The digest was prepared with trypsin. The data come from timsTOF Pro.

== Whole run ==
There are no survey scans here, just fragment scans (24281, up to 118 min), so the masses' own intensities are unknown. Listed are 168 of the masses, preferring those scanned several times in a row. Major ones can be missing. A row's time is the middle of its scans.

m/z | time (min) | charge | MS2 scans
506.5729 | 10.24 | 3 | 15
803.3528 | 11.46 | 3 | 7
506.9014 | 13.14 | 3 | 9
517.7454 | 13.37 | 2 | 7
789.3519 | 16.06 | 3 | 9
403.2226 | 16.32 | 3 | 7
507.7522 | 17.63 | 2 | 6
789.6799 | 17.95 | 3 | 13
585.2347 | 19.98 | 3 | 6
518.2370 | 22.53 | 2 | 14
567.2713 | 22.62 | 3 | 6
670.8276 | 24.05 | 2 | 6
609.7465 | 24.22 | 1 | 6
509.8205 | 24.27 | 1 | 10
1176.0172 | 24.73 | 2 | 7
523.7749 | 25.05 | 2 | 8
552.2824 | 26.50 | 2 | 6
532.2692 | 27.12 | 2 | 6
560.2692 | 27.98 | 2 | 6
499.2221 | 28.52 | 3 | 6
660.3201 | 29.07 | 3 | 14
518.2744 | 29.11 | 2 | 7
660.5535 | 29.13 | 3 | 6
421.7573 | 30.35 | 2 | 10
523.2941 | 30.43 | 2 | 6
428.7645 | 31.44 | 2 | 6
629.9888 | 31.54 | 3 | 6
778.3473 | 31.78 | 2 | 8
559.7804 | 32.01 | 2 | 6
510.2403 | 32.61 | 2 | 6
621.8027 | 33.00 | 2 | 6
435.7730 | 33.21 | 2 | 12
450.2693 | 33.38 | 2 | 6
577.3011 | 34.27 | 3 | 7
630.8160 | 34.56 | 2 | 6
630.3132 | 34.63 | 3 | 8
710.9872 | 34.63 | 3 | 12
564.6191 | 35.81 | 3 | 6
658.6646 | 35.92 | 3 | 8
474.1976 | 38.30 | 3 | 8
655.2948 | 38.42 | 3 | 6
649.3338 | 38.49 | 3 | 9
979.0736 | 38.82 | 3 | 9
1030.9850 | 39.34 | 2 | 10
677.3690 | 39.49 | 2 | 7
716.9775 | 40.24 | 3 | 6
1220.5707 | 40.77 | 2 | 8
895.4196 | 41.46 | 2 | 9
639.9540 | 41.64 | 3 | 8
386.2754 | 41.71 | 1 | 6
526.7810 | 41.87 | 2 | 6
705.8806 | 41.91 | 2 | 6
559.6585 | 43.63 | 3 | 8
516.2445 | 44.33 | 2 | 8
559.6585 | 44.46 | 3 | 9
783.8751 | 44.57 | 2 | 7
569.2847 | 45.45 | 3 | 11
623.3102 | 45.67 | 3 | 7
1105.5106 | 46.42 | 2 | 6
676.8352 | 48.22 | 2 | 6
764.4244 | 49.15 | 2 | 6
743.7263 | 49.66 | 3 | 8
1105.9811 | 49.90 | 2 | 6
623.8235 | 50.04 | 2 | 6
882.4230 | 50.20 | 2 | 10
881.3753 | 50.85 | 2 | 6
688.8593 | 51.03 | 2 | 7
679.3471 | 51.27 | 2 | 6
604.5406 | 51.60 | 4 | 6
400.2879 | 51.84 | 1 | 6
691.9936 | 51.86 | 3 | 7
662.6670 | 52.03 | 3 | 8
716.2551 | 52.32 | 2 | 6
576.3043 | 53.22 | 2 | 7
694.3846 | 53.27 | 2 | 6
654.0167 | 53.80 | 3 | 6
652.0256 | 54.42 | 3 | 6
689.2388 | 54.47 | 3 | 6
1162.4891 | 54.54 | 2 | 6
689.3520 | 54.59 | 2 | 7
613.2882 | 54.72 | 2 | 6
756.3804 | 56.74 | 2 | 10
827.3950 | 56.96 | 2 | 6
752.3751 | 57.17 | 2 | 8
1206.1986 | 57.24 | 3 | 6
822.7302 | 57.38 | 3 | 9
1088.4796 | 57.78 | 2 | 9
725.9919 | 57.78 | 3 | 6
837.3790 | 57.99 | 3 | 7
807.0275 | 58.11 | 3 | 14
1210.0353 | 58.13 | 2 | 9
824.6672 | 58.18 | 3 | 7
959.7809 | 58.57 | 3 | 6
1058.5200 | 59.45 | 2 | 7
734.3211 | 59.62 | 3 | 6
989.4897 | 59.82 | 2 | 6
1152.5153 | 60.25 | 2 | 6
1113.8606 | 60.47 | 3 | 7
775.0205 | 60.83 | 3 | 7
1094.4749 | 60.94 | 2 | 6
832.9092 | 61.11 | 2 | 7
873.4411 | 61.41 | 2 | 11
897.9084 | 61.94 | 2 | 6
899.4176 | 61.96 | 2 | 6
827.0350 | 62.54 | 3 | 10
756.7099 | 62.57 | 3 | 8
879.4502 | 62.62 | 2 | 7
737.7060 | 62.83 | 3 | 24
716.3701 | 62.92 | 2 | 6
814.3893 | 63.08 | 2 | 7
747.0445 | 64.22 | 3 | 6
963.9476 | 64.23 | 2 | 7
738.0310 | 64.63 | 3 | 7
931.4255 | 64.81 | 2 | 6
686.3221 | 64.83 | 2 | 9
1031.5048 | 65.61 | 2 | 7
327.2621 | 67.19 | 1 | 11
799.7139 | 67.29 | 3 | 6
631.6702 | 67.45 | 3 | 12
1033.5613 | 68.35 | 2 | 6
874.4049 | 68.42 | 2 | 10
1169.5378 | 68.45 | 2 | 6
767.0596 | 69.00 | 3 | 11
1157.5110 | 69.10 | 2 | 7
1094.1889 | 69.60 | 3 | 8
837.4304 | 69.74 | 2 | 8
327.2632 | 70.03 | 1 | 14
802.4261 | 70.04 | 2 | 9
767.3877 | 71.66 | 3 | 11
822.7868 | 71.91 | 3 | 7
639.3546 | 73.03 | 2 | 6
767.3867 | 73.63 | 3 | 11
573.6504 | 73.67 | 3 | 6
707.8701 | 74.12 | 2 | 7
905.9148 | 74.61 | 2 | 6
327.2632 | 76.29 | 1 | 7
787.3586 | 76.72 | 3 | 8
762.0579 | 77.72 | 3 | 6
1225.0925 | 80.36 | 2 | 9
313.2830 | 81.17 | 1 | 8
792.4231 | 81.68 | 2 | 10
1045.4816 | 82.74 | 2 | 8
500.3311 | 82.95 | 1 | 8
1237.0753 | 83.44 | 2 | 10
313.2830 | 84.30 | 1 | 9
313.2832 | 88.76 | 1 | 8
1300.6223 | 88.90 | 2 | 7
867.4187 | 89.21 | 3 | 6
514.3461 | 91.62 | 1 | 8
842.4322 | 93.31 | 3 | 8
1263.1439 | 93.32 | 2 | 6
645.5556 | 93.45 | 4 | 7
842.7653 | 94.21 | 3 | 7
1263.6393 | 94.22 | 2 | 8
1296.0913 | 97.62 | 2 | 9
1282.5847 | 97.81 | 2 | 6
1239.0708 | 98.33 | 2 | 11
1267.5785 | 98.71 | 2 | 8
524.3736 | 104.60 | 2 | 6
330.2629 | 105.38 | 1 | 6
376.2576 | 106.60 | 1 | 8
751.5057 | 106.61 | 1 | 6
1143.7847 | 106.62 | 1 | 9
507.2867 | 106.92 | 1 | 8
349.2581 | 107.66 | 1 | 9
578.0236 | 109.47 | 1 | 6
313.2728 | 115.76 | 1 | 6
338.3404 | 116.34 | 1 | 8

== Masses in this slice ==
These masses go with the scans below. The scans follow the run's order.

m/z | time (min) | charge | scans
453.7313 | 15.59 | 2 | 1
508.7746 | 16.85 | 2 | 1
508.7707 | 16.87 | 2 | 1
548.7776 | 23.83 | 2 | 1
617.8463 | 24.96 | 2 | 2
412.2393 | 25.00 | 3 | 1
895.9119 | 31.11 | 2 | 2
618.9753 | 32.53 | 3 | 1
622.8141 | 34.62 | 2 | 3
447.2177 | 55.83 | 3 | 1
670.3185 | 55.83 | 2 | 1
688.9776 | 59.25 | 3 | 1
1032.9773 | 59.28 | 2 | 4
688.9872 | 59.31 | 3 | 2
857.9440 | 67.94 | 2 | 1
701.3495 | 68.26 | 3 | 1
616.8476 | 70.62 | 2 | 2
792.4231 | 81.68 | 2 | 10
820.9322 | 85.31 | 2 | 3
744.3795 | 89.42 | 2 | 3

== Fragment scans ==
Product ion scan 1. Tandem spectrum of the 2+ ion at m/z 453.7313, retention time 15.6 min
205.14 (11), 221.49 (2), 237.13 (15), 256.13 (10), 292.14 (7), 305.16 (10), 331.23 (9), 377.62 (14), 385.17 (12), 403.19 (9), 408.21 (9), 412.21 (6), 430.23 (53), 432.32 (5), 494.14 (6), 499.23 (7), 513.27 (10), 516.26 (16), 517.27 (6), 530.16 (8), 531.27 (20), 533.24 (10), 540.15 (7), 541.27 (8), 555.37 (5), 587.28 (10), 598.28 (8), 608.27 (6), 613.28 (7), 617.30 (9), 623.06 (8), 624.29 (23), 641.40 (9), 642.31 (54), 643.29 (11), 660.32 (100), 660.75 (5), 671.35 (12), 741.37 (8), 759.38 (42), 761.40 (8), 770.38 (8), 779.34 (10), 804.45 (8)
Peak identities: y_4-H2O (412.21), y_4 (430.23), y_5-H2O (513.27), y_5 (531.27), y_6-H2O (642.31), y_6-NH3 (643.29), y_6 (660.32), y_7-H2O (741.37), y_7 (759.38)
Ranked matches:
#1 FVETPEGK, 0.99

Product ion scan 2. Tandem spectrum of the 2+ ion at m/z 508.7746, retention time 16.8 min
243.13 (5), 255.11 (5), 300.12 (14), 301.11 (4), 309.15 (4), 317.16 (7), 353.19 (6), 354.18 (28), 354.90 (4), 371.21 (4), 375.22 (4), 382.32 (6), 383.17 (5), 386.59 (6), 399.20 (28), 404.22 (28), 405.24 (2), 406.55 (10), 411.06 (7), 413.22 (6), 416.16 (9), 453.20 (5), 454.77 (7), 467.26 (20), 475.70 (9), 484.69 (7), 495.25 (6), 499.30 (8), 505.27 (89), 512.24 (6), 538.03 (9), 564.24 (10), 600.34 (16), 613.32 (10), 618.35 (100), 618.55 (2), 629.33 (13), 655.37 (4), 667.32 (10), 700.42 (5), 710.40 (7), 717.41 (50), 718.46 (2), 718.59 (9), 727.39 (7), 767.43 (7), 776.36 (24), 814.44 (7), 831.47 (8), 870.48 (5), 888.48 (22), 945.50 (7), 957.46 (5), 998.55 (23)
Peak identities: b_4 (300.12), b_5 (399.20), y_4 (404.22), b_6-NH3 (495.25), y_5 (505.27), y_6-H2O (600.34), b_7 (613.32), y_6 (618.35), y_7 (717.41), y_8-NH3 (814.44), y_8 (831.47), y_9-H2O (870.48), y_9 (888.48), y_10 (945.50)
Ranked matches:
#1 AGGNVLTASAR, 0.99

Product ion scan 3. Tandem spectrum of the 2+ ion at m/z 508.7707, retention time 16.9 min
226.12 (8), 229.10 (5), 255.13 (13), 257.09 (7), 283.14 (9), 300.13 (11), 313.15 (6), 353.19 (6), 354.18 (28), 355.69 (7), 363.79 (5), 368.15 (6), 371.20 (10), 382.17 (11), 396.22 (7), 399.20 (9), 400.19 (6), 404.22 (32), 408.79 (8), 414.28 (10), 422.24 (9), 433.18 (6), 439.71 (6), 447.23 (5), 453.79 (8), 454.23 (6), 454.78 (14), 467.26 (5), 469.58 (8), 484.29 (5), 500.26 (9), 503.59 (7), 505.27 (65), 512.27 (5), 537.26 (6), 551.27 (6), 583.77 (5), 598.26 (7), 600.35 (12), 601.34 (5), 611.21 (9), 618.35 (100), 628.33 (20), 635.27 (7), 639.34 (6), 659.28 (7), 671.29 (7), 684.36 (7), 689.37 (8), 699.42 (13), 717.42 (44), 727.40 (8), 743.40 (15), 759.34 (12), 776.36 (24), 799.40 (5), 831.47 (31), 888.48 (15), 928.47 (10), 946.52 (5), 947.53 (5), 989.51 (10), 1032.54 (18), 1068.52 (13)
Same precursor as scan 2 and at about the same time. The peaks in common include that scan's b_4, b_5, y_4, y_5, y_6, y_7, y_8 and y_9.
Peak identities: b_4 (300.13), a_5 (371.20), b_5-NH3 (382.17), b_5 (399.20), y_4 (404.22), precursor-NH3++ (500.26), y_5 (505.27), y_6 (618.35), b_8 (684.36), y_7 (717.42), y_8 (831.47), y_9 (888.48), y_10-NH3 (928.47)
Ranked matches:
#1 AGGNVLTASAR, 0.99

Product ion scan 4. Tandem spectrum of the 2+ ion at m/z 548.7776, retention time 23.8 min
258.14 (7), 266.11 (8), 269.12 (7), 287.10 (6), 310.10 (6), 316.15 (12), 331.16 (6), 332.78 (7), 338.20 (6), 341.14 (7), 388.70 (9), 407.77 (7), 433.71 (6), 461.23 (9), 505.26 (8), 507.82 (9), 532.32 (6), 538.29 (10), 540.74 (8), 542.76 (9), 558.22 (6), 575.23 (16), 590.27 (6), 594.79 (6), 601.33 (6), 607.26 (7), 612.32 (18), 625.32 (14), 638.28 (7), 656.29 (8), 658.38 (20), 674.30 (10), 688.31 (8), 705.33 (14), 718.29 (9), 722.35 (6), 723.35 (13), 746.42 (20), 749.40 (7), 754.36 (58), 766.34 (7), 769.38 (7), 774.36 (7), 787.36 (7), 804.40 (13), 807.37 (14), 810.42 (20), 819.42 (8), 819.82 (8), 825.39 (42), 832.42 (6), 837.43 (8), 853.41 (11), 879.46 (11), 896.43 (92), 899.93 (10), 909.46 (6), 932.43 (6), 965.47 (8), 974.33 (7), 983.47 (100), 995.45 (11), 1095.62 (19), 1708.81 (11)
Peak identities: int. SEV (316.15), y_5 (625.32), b_7 (688.31), y_6 (754.36), y_7 (825.39), y_8 (896.43), b_9-H2O (932.43), y_9 (983.47)
Ranked matches:
#1 LSAAESEVYK, 0.99

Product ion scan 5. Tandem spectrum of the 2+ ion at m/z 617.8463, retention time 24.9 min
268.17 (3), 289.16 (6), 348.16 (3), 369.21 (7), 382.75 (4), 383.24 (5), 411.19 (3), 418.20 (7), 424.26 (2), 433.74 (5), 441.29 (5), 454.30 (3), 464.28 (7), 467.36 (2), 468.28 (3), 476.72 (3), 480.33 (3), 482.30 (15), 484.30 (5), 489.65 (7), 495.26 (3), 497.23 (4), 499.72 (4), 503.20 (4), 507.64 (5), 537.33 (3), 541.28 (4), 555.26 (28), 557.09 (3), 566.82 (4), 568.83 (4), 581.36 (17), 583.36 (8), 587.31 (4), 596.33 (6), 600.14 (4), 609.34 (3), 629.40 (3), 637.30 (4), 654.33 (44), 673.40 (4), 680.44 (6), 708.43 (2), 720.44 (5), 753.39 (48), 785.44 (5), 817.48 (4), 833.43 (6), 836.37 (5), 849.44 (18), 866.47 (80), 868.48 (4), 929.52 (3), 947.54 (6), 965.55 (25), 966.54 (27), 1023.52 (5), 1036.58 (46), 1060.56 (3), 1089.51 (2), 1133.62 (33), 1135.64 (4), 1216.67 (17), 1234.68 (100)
Peak identities: int. PAV (268.17), y_2 (289.16), b_4 (369.21), y_3 (418.20), y_7++ (433.74), a_5 (454.30), b_5-H2O (464.28), b_5 (482.30), y_4 (555.26), b_6 (581.36), precursor-NH3++ (609.34), y_5-NH3 (637.30), y_5 (654.33), b_7 (680.44), y_6 (753.39), b_8 (817.48), y_7-NH3 (849.44), y_7 (866.47), y_8-H2O (947.54), y_8 (965.55), y_8 13C (966.54), y_9 (1036.58), b_10 (1060.56), y_10 (1133.62), precursor (1234.68)
Ranked matches:
#1 TPAVLVVHENR, 0.99

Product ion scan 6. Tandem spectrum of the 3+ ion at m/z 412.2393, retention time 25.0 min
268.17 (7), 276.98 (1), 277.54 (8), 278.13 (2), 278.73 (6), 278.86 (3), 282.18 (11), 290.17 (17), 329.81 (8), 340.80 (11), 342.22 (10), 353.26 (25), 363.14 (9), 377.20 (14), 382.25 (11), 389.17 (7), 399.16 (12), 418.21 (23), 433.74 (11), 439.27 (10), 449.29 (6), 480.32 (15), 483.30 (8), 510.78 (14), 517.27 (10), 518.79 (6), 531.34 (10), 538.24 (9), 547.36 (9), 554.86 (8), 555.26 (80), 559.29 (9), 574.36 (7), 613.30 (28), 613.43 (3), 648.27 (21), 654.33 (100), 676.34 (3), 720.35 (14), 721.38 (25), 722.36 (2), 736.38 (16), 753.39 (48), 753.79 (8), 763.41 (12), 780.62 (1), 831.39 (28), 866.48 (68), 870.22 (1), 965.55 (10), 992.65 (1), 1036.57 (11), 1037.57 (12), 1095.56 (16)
The same neutral mass as scan 5, in a different charge state and at about the same time. Shared peaks include that scan's y_3, y_4, y_5, y_6, y_7, y_7++, y_8 and y_9.
Peak identities: y_4++ (278.13), y_6++ (377.20), y_3 (418.21), y_7++ (433.74), y_9++ (518.79), y_4-NH3 (538.24), y_4 (555.26), y_5 (654.33), y_6-NH3 (736.38), y_6 (753.39), y_7 (866.48), y_8 (965.55), y_9 (1036.57), y_9 13C (1037.57)
Ranked matches:
#1 TPAVLVVHENR, 0.90

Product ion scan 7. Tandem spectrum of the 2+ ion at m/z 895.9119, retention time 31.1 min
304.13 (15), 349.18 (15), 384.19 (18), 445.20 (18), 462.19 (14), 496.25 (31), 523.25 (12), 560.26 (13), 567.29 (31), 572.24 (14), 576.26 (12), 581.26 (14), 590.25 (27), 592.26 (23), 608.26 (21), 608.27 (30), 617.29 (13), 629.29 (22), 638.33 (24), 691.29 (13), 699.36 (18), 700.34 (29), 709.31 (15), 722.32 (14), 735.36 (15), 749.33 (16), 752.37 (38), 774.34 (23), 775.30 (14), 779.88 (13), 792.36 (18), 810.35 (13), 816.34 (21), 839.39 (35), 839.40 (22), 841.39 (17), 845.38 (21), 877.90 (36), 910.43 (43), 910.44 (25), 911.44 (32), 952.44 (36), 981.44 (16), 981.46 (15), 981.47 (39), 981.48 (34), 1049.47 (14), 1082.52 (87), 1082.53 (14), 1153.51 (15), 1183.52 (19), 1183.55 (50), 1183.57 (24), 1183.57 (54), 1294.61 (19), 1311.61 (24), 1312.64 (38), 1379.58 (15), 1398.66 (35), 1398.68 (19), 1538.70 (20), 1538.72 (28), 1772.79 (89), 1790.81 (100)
Peak identities: b_3-H2O (304.13), y_3 (349.18), b_5-H2O (462.19), y_4 (496.25), y_5 (567.29), b_6-H2O (590.25), b_6 (608.27), y_6 (638.33), b_7 (709.31), y_15++ (735.36), y_7 (752.37), b_8-H2O (792.36), b_8 (810.35), y_8 (839.40), y_9 (910.44), b_10 (952.44), y_10 (981.47), y_11 (1082.52), b_12 (1153.51), y_12 (1183.57), y_13-NH3 (1294.61), y_13 (1311.61), y_14 (1398.66), y_16-H2O (1538.72)
Ranked matches:
#1 AYSASQTTAASNAAFSSR, 0.99

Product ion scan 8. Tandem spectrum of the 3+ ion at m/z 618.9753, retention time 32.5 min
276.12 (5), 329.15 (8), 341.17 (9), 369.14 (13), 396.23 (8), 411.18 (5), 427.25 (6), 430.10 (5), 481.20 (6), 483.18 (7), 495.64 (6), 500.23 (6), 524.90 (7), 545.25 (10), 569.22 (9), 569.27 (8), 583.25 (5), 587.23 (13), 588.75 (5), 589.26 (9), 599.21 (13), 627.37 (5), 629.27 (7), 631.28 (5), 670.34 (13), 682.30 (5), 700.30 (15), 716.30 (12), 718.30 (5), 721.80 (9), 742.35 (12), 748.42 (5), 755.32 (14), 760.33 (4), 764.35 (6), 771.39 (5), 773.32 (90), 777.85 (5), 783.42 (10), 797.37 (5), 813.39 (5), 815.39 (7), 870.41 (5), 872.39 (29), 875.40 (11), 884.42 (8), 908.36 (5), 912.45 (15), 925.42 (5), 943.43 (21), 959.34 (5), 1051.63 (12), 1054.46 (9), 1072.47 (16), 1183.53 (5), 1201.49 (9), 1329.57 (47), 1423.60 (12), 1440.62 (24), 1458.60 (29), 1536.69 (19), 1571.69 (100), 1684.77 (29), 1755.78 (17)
Peak identities: int. AIIE (427.25), y_4 (545.25), y_6 (716.30), y_7-H2O (755.32), y_7 (773.32), y_14-NH3++ (777.85), b_7 (783.42), y_8 (872.39), b_8 (912.45), y_9-H2O (925.42), y_9 (943.43), y_10-H2O (1054.46), y_10 (1072.47), y_11-NH3 (1183.53), y_12 (1329.57), y_13-H2O (1440.62), y_13 (1458.60), y_14 (1571.69), y_15 (1684.77), y_16 (1755.78)
Ranked matches:
#1 VAIIEEQEAVGGNC[Carbamidomethyl]THK, 0.99

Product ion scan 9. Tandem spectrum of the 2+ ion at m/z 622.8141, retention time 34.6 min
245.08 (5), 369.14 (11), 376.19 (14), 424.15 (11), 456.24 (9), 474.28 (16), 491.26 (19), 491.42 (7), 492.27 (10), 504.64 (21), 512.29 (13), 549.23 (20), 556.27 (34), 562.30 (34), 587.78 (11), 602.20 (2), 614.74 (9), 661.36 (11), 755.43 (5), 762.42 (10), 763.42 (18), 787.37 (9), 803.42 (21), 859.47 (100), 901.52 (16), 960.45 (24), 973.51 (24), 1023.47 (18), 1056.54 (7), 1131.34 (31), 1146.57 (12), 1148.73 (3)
Peak identities: b_4-NH3 (369.14), y_4 (491.26), y_5 (562.30), y_6 (661.36), y_7 (762.42), y_8 (859.47), y_9 (973.51)
Ranked matches:
#1 VGDNPTVATGWK, 0.99

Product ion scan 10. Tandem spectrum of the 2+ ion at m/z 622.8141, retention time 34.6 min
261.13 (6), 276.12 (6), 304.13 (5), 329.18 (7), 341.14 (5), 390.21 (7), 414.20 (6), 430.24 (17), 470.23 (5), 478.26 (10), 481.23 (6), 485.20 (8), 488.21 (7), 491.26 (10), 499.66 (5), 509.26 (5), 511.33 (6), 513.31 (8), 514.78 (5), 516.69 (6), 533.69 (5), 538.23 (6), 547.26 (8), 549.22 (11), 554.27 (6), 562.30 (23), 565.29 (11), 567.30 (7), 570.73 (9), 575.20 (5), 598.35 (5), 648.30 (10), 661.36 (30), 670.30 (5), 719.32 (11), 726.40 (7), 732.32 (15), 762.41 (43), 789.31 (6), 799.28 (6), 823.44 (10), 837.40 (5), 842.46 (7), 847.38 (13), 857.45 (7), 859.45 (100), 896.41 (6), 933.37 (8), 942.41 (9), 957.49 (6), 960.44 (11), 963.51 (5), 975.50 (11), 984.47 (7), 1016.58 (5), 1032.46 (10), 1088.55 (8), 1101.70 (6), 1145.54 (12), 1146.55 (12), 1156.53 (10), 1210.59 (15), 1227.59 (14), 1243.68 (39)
The same precursor as scan 9 and at about the same time. Recurring here: scan 9's y_4, y_5, y_6, y_7 and y_8.
Peak identities: int. VATG (329.18), y_3 (390.21), y_8++ (430.24), y_9-H2O++ (478.26), y_4 (491.26), y_5 (562.30), y_6 (661.36), y_7 (762.41), b_9-H2O (837.40), y_8 (859.45), y_10 (1088.55), y_11 (1145.54), y_11 13C (1146.55)
Ranked matches:
#1 VGDNPTVATGWK, 0.99

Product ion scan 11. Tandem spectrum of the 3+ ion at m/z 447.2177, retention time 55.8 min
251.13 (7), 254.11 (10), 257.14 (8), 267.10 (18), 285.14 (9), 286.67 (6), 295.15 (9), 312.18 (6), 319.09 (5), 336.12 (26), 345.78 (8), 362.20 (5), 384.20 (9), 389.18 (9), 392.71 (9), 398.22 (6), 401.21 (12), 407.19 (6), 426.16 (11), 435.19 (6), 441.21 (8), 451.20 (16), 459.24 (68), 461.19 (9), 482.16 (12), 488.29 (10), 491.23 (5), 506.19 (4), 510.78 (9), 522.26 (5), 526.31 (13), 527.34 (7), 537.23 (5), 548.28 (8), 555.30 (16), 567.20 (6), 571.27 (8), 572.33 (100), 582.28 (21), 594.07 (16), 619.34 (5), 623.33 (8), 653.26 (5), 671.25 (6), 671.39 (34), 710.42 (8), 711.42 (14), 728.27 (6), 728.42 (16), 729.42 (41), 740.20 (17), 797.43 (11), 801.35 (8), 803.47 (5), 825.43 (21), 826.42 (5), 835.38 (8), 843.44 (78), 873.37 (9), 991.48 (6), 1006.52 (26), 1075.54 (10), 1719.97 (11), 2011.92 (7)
Peak identities: int. FH-CO (257.14), int. FH (285.14), y_4++ (286.67), y_2-NH3 (295.15), y_2 (312.18), int. YDG (336.12), int. IFH (398.22), int. FYD (426.16), int. YDGV (435.19), precursor-H2O+++ (441.21), y_3 (459.24), y_4-NH3 (555.30), y_4 (572.33), y_5 (671.39), y_6 (728.42), y_7-H2O (825.43), y_7-NH3 (826.42), y_7 (843.44), y_8 (1006.52)
Ranked matches:
#1 EGFYDGVIFHR, 0.99

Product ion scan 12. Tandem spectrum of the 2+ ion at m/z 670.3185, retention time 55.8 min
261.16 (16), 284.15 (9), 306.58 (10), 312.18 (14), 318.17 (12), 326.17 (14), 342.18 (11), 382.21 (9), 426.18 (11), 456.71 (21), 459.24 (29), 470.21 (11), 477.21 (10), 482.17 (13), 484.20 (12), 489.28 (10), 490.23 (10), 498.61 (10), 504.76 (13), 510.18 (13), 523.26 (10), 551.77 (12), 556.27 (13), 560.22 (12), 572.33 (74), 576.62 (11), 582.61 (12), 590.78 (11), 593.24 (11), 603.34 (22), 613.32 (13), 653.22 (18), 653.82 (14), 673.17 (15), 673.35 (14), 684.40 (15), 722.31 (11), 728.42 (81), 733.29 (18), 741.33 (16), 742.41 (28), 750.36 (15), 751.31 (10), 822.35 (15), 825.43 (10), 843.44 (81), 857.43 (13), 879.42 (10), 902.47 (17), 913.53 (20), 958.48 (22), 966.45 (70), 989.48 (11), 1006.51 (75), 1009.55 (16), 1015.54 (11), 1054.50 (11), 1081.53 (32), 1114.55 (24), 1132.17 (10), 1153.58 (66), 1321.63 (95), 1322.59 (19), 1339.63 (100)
Same neutral mass as scan 11, at another charge and at about the same time. The peaks in common include scan 11's y_2, y_3, y_4, y_6, y_7 and y_8.
Peak identities: y_2 (312.18), y_3 (459.24), y_4 (572.33), y_6 (728.42), y_7-H2O (825.43), y_7 (843.44), y_8-NH3 (989.48), y_8 (1006.51), y_9 (1153.58), precursor (1339.63)
Ranked matches:
#1 EGFYDGVIFHR, 0.99

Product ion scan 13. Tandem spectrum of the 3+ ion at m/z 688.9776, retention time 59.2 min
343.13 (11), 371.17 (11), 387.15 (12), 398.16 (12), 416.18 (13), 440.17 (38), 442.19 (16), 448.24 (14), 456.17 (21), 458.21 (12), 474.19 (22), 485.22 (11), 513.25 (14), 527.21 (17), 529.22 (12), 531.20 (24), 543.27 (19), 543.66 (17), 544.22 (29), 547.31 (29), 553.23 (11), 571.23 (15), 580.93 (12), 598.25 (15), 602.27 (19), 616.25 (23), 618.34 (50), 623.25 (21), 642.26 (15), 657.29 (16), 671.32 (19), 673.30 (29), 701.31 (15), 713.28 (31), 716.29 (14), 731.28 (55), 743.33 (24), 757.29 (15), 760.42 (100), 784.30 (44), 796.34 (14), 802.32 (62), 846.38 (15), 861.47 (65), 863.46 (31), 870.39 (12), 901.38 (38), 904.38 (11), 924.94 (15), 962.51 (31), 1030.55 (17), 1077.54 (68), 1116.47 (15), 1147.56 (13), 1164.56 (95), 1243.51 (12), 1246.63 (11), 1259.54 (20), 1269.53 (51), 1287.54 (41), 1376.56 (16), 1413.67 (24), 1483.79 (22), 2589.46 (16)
Peak identities: y_4 (448.24), b_5-H2O (456.17), b_6-H2O (527.21), y_5 (547.31), b_7-H2O (598.25), b_7 (616.25), y_6 (618.34), b_8-H2O (713.28), b_8 (731.28), y_8 (760.42), b_9-H2O (784.30), b_9 (802.32), y_9 (861.47), b_10 (901.38), y_10 (962.51), y_11 (1077.54), y_12-NH3 (1147.56), y_12 (1164.56), y_13-NH3 (1246.63), b_14-H2O (1287.54), b_15 (1376.56)
Ranked matches:
#1 EAASDAADAVSDTTAAAVEATK, 0.90

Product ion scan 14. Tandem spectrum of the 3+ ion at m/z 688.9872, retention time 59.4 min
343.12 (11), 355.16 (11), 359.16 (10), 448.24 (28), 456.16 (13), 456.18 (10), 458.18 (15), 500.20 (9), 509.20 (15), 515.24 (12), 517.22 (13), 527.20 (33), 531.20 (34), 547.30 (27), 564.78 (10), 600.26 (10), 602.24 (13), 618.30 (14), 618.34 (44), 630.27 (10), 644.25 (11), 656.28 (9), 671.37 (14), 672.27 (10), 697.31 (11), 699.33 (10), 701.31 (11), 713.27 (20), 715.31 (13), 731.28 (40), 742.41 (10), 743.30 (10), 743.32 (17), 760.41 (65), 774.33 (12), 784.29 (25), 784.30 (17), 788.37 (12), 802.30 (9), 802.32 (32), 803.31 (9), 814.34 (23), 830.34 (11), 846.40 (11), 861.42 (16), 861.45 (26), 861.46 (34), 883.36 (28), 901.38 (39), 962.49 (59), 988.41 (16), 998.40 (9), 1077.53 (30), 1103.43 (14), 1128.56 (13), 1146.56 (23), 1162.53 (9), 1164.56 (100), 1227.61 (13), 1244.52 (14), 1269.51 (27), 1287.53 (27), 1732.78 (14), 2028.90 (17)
Same precursor as scan 13 and at about the same time. The peaks in common include scan 13's y_4, y_5, y_6, y_8, y_9, y_10, y_11 and y_12.
Peak identities: b_4 (359.16), y_4 (448.24), b_5-H2O (456.16), b_6-H2O (527.20), y_5 (547.30), y_6 (618.34), y_7-H2O (671.37), b_8-H2O (713.27), b_8 (731.28), y_8-H2O (742.41), y_8 (760.41), b_9-H2O (784.30), b_9 (802.32), y_9 (861.46), b_10-H2O (883.36), b_10 (901.38), y_10 (962.49), b_11 (988.41), y_11 (1077.53), b_12 (1103.43), y_12-H2O (1146.56), y_12 (1164.56), b_14-H2O (1287.53)
Ranked matches:
#1 EAASDAADAVSDTTAAAVEATK, 0.99

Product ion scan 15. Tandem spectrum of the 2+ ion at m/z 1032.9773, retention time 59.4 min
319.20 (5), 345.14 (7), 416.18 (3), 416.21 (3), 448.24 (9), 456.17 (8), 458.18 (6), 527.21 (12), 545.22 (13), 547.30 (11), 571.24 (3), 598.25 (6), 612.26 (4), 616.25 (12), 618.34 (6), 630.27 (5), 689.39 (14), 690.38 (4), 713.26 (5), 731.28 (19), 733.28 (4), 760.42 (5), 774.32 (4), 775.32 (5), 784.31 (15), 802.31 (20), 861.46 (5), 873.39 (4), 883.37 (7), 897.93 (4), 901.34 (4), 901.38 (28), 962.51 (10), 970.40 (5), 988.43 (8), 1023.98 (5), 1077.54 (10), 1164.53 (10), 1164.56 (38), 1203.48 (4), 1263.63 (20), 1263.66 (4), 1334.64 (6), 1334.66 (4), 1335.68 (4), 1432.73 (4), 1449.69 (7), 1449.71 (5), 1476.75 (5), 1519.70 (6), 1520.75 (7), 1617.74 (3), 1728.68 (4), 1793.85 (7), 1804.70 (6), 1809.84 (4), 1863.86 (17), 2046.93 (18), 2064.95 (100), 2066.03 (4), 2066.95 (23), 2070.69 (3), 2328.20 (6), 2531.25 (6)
Same neutral mass as scan 14, in a different charge state and at about the same time. Shared peaks include that scan's y_4, y_5, y_6, y_8, y_9, y_10, y_11 and y_12.
Peak identities: y_3 (319.20), int. AASD (345.14), y_4 (448.24), b_5-H2O (456.17), b_6-H2O (527.21), b_6 (545.22), y_5 (547.30), b_7-H2O (598.25), b_7 (616.25), y_6 (618.34), y_7 (689.39), b_8-H2O (713.26), b_8 (731.28), y_8 (760.42), a_9 (774.32), b_9-H2O (784.31), b_9 (802.31), y_9 (861.46), a_10 (873.39), b_10-H2O (883.37), b_10 (901.38), y_10 (962.51), b_11-H2O (970.40), b_11 (988.43), precursor-H2O++ (1023.98), y_11 (1077.54), y_12 (1164.56), y_13 (1263.63), y_14 (1334.66), y_15 (1449.71), y_16 (1520.75), b_18 (1617.74), y_19 (1793.85), precursor (2064.95)
Ranked matches:
#1 EAASDAADAVSDTTAAAVEATK, 0.99

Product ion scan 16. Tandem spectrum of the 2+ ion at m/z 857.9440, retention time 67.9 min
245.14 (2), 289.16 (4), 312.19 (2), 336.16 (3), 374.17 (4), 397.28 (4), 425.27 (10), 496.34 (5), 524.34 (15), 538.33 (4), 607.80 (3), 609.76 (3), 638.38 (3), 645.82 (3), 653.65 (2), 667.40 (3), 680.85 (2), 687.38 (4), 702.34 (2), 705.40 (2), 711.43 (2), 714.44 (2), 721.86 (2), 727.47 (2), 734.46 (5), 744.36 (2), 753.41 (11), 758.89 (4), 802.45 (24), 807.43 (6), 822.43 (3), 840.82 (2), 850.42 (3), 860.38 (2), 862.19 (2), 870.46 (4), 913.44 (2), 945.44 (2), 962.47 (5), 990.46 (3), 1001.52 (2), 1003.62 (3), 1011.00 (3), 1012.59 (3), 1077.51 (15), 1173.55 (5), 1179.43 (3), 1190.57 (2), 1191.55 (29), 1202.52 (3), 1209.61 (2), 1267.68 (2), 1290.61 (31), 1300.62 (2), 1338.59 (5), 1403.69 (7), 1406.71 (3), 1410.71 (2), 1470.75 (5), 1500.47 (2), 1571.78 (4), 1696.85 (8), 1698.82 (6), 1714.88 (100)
Peak identities: y_2 (289.16), b_3 (312.19), a_4 (397.28), b_4 (425.27), a_5 (496.34), b_5 (524.34), b_6 (638.38), y_11++ (645.82), y_12++ (702.34), y_6 (705.40), b_7 (753.41), y_13++ (758.89), y_7 (802.45), y_14++ (807.43), b_8 (913.44), y_8-NH3 (945.44), y_8 (962.47), y_9 (1077.51), y_10-H2O (1173.55), y_10 (1191.55), y_11 (1290.61), y_12 (1403.69), precursor (1714.88)
Ranked matches:
#1 TPIIVNDC[Carbamidomethyl]PGFLVNR, 0.99

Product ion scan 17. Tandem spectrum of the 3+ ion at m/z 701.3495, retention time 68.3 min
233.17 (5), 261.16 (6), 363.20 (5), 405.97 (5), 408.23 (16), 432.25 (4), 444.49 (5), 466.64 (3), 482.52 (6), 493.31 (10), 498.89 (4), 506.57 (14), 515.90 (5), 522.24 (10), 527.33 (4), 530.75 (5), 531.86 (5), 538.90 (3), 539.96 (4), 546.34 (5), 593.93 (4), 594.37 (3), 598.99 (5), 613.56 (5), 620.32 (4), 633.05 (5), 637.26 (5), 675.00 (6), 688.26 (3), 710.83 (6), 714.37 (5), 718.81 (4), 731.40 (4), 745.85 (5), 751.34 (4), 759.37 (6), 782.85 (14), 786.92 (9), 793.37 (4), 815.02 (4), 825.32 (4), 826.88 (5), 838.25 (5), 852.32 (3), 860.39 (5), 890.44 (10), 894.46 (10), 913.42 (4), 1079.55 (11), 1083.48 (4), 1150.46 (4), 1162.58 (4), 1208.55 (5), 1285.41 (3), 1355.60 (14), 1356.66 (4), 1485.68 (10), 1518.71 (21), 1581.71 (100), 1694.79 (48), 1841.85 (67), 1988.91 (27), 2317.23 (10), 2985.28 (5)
Peak identities: a_2 (233.17), b_2 (261.16), b_3 (408.23), y_3 (432.25), y_4-H2O (527.33), y_6-NH3 (714.37), y_6 (731.40), y_13-NH3++ (782.85), y_7 (894.46), y_9 (1079.55), y_10-CH4SO (1162.58), b_10 (1208.55), y_11 (1355.60), y_13 (1581.71), y_14 (1694.79), y_15 (1841.85), y_16 (1988.91)
Ranked matches:
#1 LFFLPEEM[Oxidation]GQYGELREK, 0.99

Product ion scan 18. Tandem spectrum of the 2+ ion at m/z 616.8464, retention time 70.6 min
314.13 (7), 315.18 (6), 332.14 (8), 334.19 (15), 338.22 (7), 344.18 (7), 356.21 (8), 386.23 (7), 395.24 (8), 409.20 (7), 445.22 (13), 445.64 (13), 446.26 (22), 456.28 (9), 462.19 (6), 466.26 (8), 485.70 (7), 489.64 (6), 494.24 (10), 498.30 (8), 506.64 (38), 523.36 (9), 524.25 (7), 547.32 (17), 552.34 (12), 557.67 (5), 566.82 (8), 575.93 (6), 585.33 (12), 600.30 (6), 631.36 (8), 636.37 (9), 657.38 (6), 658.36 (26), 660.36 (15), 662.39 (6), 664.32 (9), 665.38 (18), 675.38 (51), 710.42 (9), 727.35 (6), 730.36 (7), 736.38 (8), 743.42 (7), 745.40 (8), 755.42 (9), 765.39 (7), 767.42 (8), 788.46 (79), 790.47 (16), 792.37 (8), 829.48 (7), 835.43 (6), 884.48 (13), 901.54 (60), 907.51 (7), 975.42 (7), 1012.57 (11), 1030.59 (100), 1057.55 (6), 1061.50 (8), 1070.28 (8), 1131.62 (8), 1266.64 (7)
Peak identities: b_3-H2O (314.13), b_3 (332.14), y_6-NH3++ (386.23), b_4 (445.22), y_4 (547.32), y_5-H2O (657.38), y_5-NH3 (658.36), y_5 (675.38), y_6 (788.46), y_7 (901.54), y_8-H2O (1012.57), y_8 (1030.59), y_9 (1131.62)
Ranked matches:
#1 TTELLQTLWK, 0.99

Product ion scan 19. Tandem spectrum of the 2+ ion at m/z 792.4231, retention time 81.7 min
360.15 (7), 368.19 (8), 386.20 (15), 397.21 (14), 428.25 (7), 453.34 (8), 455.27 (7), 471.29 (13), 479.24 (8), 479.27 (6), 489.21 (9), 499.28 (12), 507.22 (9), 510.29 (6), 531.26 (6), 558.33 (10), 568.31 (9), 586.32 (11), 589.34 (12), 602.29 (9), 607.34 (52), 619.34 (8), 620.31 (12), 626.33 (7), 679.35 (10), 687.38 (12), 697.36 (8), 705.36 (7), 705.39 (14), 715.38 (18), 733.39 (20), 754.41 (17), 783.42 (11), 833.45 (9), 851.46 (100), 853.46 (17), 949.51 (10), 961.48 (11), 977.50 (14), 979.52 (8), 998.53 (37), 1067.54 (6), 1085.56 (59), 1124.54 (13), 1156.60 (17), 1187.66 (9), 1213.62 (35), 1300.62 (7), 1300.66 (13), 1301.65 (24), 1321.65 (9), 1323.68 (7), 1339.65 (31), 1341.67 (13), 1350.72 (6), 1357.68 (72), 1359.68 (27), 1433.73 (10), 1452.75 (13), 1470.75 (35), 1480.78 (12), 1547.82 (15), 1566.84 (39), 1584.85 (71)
Peak identities: y_3 (397.21), b_5 (428.25), int. PFPL (455.27), a_6 (471.29), b_6 (499.28), y_4 (510.29), a_7 (558.33), b_7-H2O (568.31), b_7 (586.32), y_5-H2O (589.34), y_5 (607.34), y_13++ (679.35), int. PFPLYS (705.36), a_8 (705.39), b_8-H2O (715.38), b_8 (733.39), y_6 (754.41), precursor-H2O++ (783.42), y_7-H2O (833.45), y_7 (851.46), a_10 (949.51), b_10 (977.50), y_8 (998.53), y_9-H2O (1067.54), y_9 (1085.56), y_10 (1156.60), b_12 (1187.66), y_11 (1213.62), y_12 (1300.66), y_13-H2O (1339.65), b_13 (1350.72), y_13 (1357.68), y_14-H2O (1452.75), y_14 (1470.75)
Ranked matches:
#1 LIGSGASFPFPLYSK, 0.99

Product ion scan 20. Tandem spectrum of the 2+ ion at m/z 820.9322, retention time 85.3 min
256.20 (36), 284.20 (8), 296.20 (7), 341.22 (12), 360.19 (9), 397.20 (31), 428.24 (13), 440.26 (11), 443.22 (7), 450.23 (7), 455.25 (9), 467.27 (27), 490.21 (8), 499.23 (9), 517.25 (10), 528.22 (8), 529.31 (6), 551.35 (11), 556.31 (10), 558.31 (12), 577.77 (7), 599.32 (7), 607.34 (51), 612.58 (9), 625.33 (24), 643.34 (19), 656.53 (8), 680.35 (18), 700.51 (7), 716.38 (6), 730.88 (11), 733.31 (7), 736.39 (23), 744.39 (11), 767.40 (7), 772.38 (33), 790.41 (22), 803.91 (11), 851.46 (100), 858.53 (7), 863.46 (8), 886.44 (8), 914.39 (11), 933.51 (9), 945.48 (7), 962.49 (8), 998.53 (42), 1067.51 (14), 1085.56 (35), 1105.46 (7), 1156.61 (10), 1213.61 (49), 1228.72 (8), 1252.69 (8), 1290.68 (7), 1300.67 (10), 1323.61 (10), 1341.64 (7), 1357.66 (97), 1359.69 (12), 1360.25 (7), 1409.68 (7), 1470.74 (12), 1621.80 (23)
Against scan 19, this peptide measures about 57.02 Da heavier. Shared peaks include scan 19's y_7, y_8, y_9, y_10, y_11, y_12, y_13 and y_14. Moved by the same mass: scan 19's b_6 to 556.31, b_7 to 643.34, b_8 to 790.41.
Peak identities: a_2 (256.20), b_2 (284.20), b_3 (341.22), y_3 (397.20), b_4 (428.24), b_5-H2O (467.27), b_6 (556.31), y_5 (607.34), b_7-H2O (625.33), b_7 (643.34), y_6-H2O (736.39), b_8-H2O (772.38), b_8 (790.41), y_7 (851.46), y_8 (998.53), y_9 (1085.56), y_10 (1156.61), y_11 (1213.61), y_12 (1300.67), y_13 (1357.66), y_14 (1470.74)
Ranked matches:
#1 [Carbamidomethyl]-LIGSGASFPFPLYSK, 0.85

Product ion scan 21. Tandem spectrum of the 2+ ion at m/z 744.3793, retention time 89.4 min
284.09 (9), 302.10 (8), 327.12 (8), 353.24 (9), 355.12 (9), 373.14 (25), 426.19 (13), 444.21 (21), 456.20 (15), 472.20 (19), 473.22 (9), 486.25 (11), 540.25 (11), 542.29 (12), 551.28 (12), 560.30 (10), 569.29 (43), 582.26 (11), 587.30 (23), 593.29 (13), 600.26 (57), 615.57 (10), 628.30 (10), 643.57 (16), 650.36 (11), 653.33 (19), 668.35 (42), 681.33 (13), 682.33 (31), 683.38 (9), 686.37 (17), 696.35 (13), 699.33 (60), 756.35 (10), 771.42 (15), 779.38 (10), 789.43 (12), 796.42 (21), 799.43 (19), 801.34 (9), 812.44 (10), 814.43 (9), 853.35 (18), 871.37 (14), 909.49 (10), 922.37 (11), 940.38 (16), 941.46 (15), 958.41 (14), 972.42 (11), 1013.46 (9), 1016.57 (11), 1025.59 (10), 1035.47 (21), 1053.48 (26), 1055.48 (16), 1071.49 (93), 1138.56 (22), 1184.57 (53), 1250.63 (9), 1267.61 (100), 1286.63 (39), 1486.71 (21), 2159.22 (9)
Peak identities: b_3-H2O (284.09), b_3 (302.10), b_4-H2O (355.12), b_4 (373.14), b_5 (472.20), b_6 (600.26), b_7 (699.33), b_8 (756.35), y_8-H2O (771.42), y_8 (789.43), b_9 (871.37), b_10-H2O (940.38), b_10 (958.41), y_10 (1016.57), b_11-H2O (1053.48), b_11 (1071.49), b_12 (1184.57), b_13-H2O (1267.61)
Ranked matches:
#1 EGDAVQVGDSLLTLA, 0.99

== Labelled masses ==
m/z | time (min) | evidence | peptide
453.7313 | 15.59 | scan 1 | FVETPEGK
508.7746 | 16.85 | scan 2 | AGGNVLTASAR
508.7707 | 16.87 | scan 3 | AGGNVLTASAR
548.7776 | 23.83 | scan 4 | LSAAESEVYK
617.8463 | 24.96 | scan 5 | TPAVLVVHENR
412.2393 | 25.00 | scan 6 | TPAVLVVHENR
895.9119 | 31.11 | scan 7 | AYSASQTTAASNAAFSSR
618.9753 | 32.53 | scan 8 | VAIIEEQEAVGGNC[Carbamidomethyl]THK
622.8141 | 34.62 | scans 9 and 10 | VGDNPTVATGWK
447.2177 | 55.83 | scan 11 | EGFYDGVIFHR
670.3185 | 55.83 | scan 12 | EGFYDGVIFHR
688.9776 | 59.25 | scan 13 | EAASDAADAVSDTTAAAVEATK
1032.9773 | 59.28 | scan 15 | EAASDAADAVSDTTAAAVEATK
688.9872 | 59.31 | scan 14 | EAASDAADAVSDTTAAAVEATK
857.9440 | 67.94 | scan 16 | TPIIVNDC[Carbamidomethyl]PGFLVNR
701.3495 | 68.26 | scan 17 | LFFLPEEM[Oxidation]GQYGELREK
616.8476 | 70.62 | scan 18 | TTELLQTLWK
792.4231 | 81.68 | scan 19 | LIGSGASFPFPLYSK
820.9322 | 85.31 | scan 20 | [Carbamidomethyl]-LIGSGASFPFPLYSK
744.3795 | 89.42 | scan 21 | EGDAVQVGDSLLTLA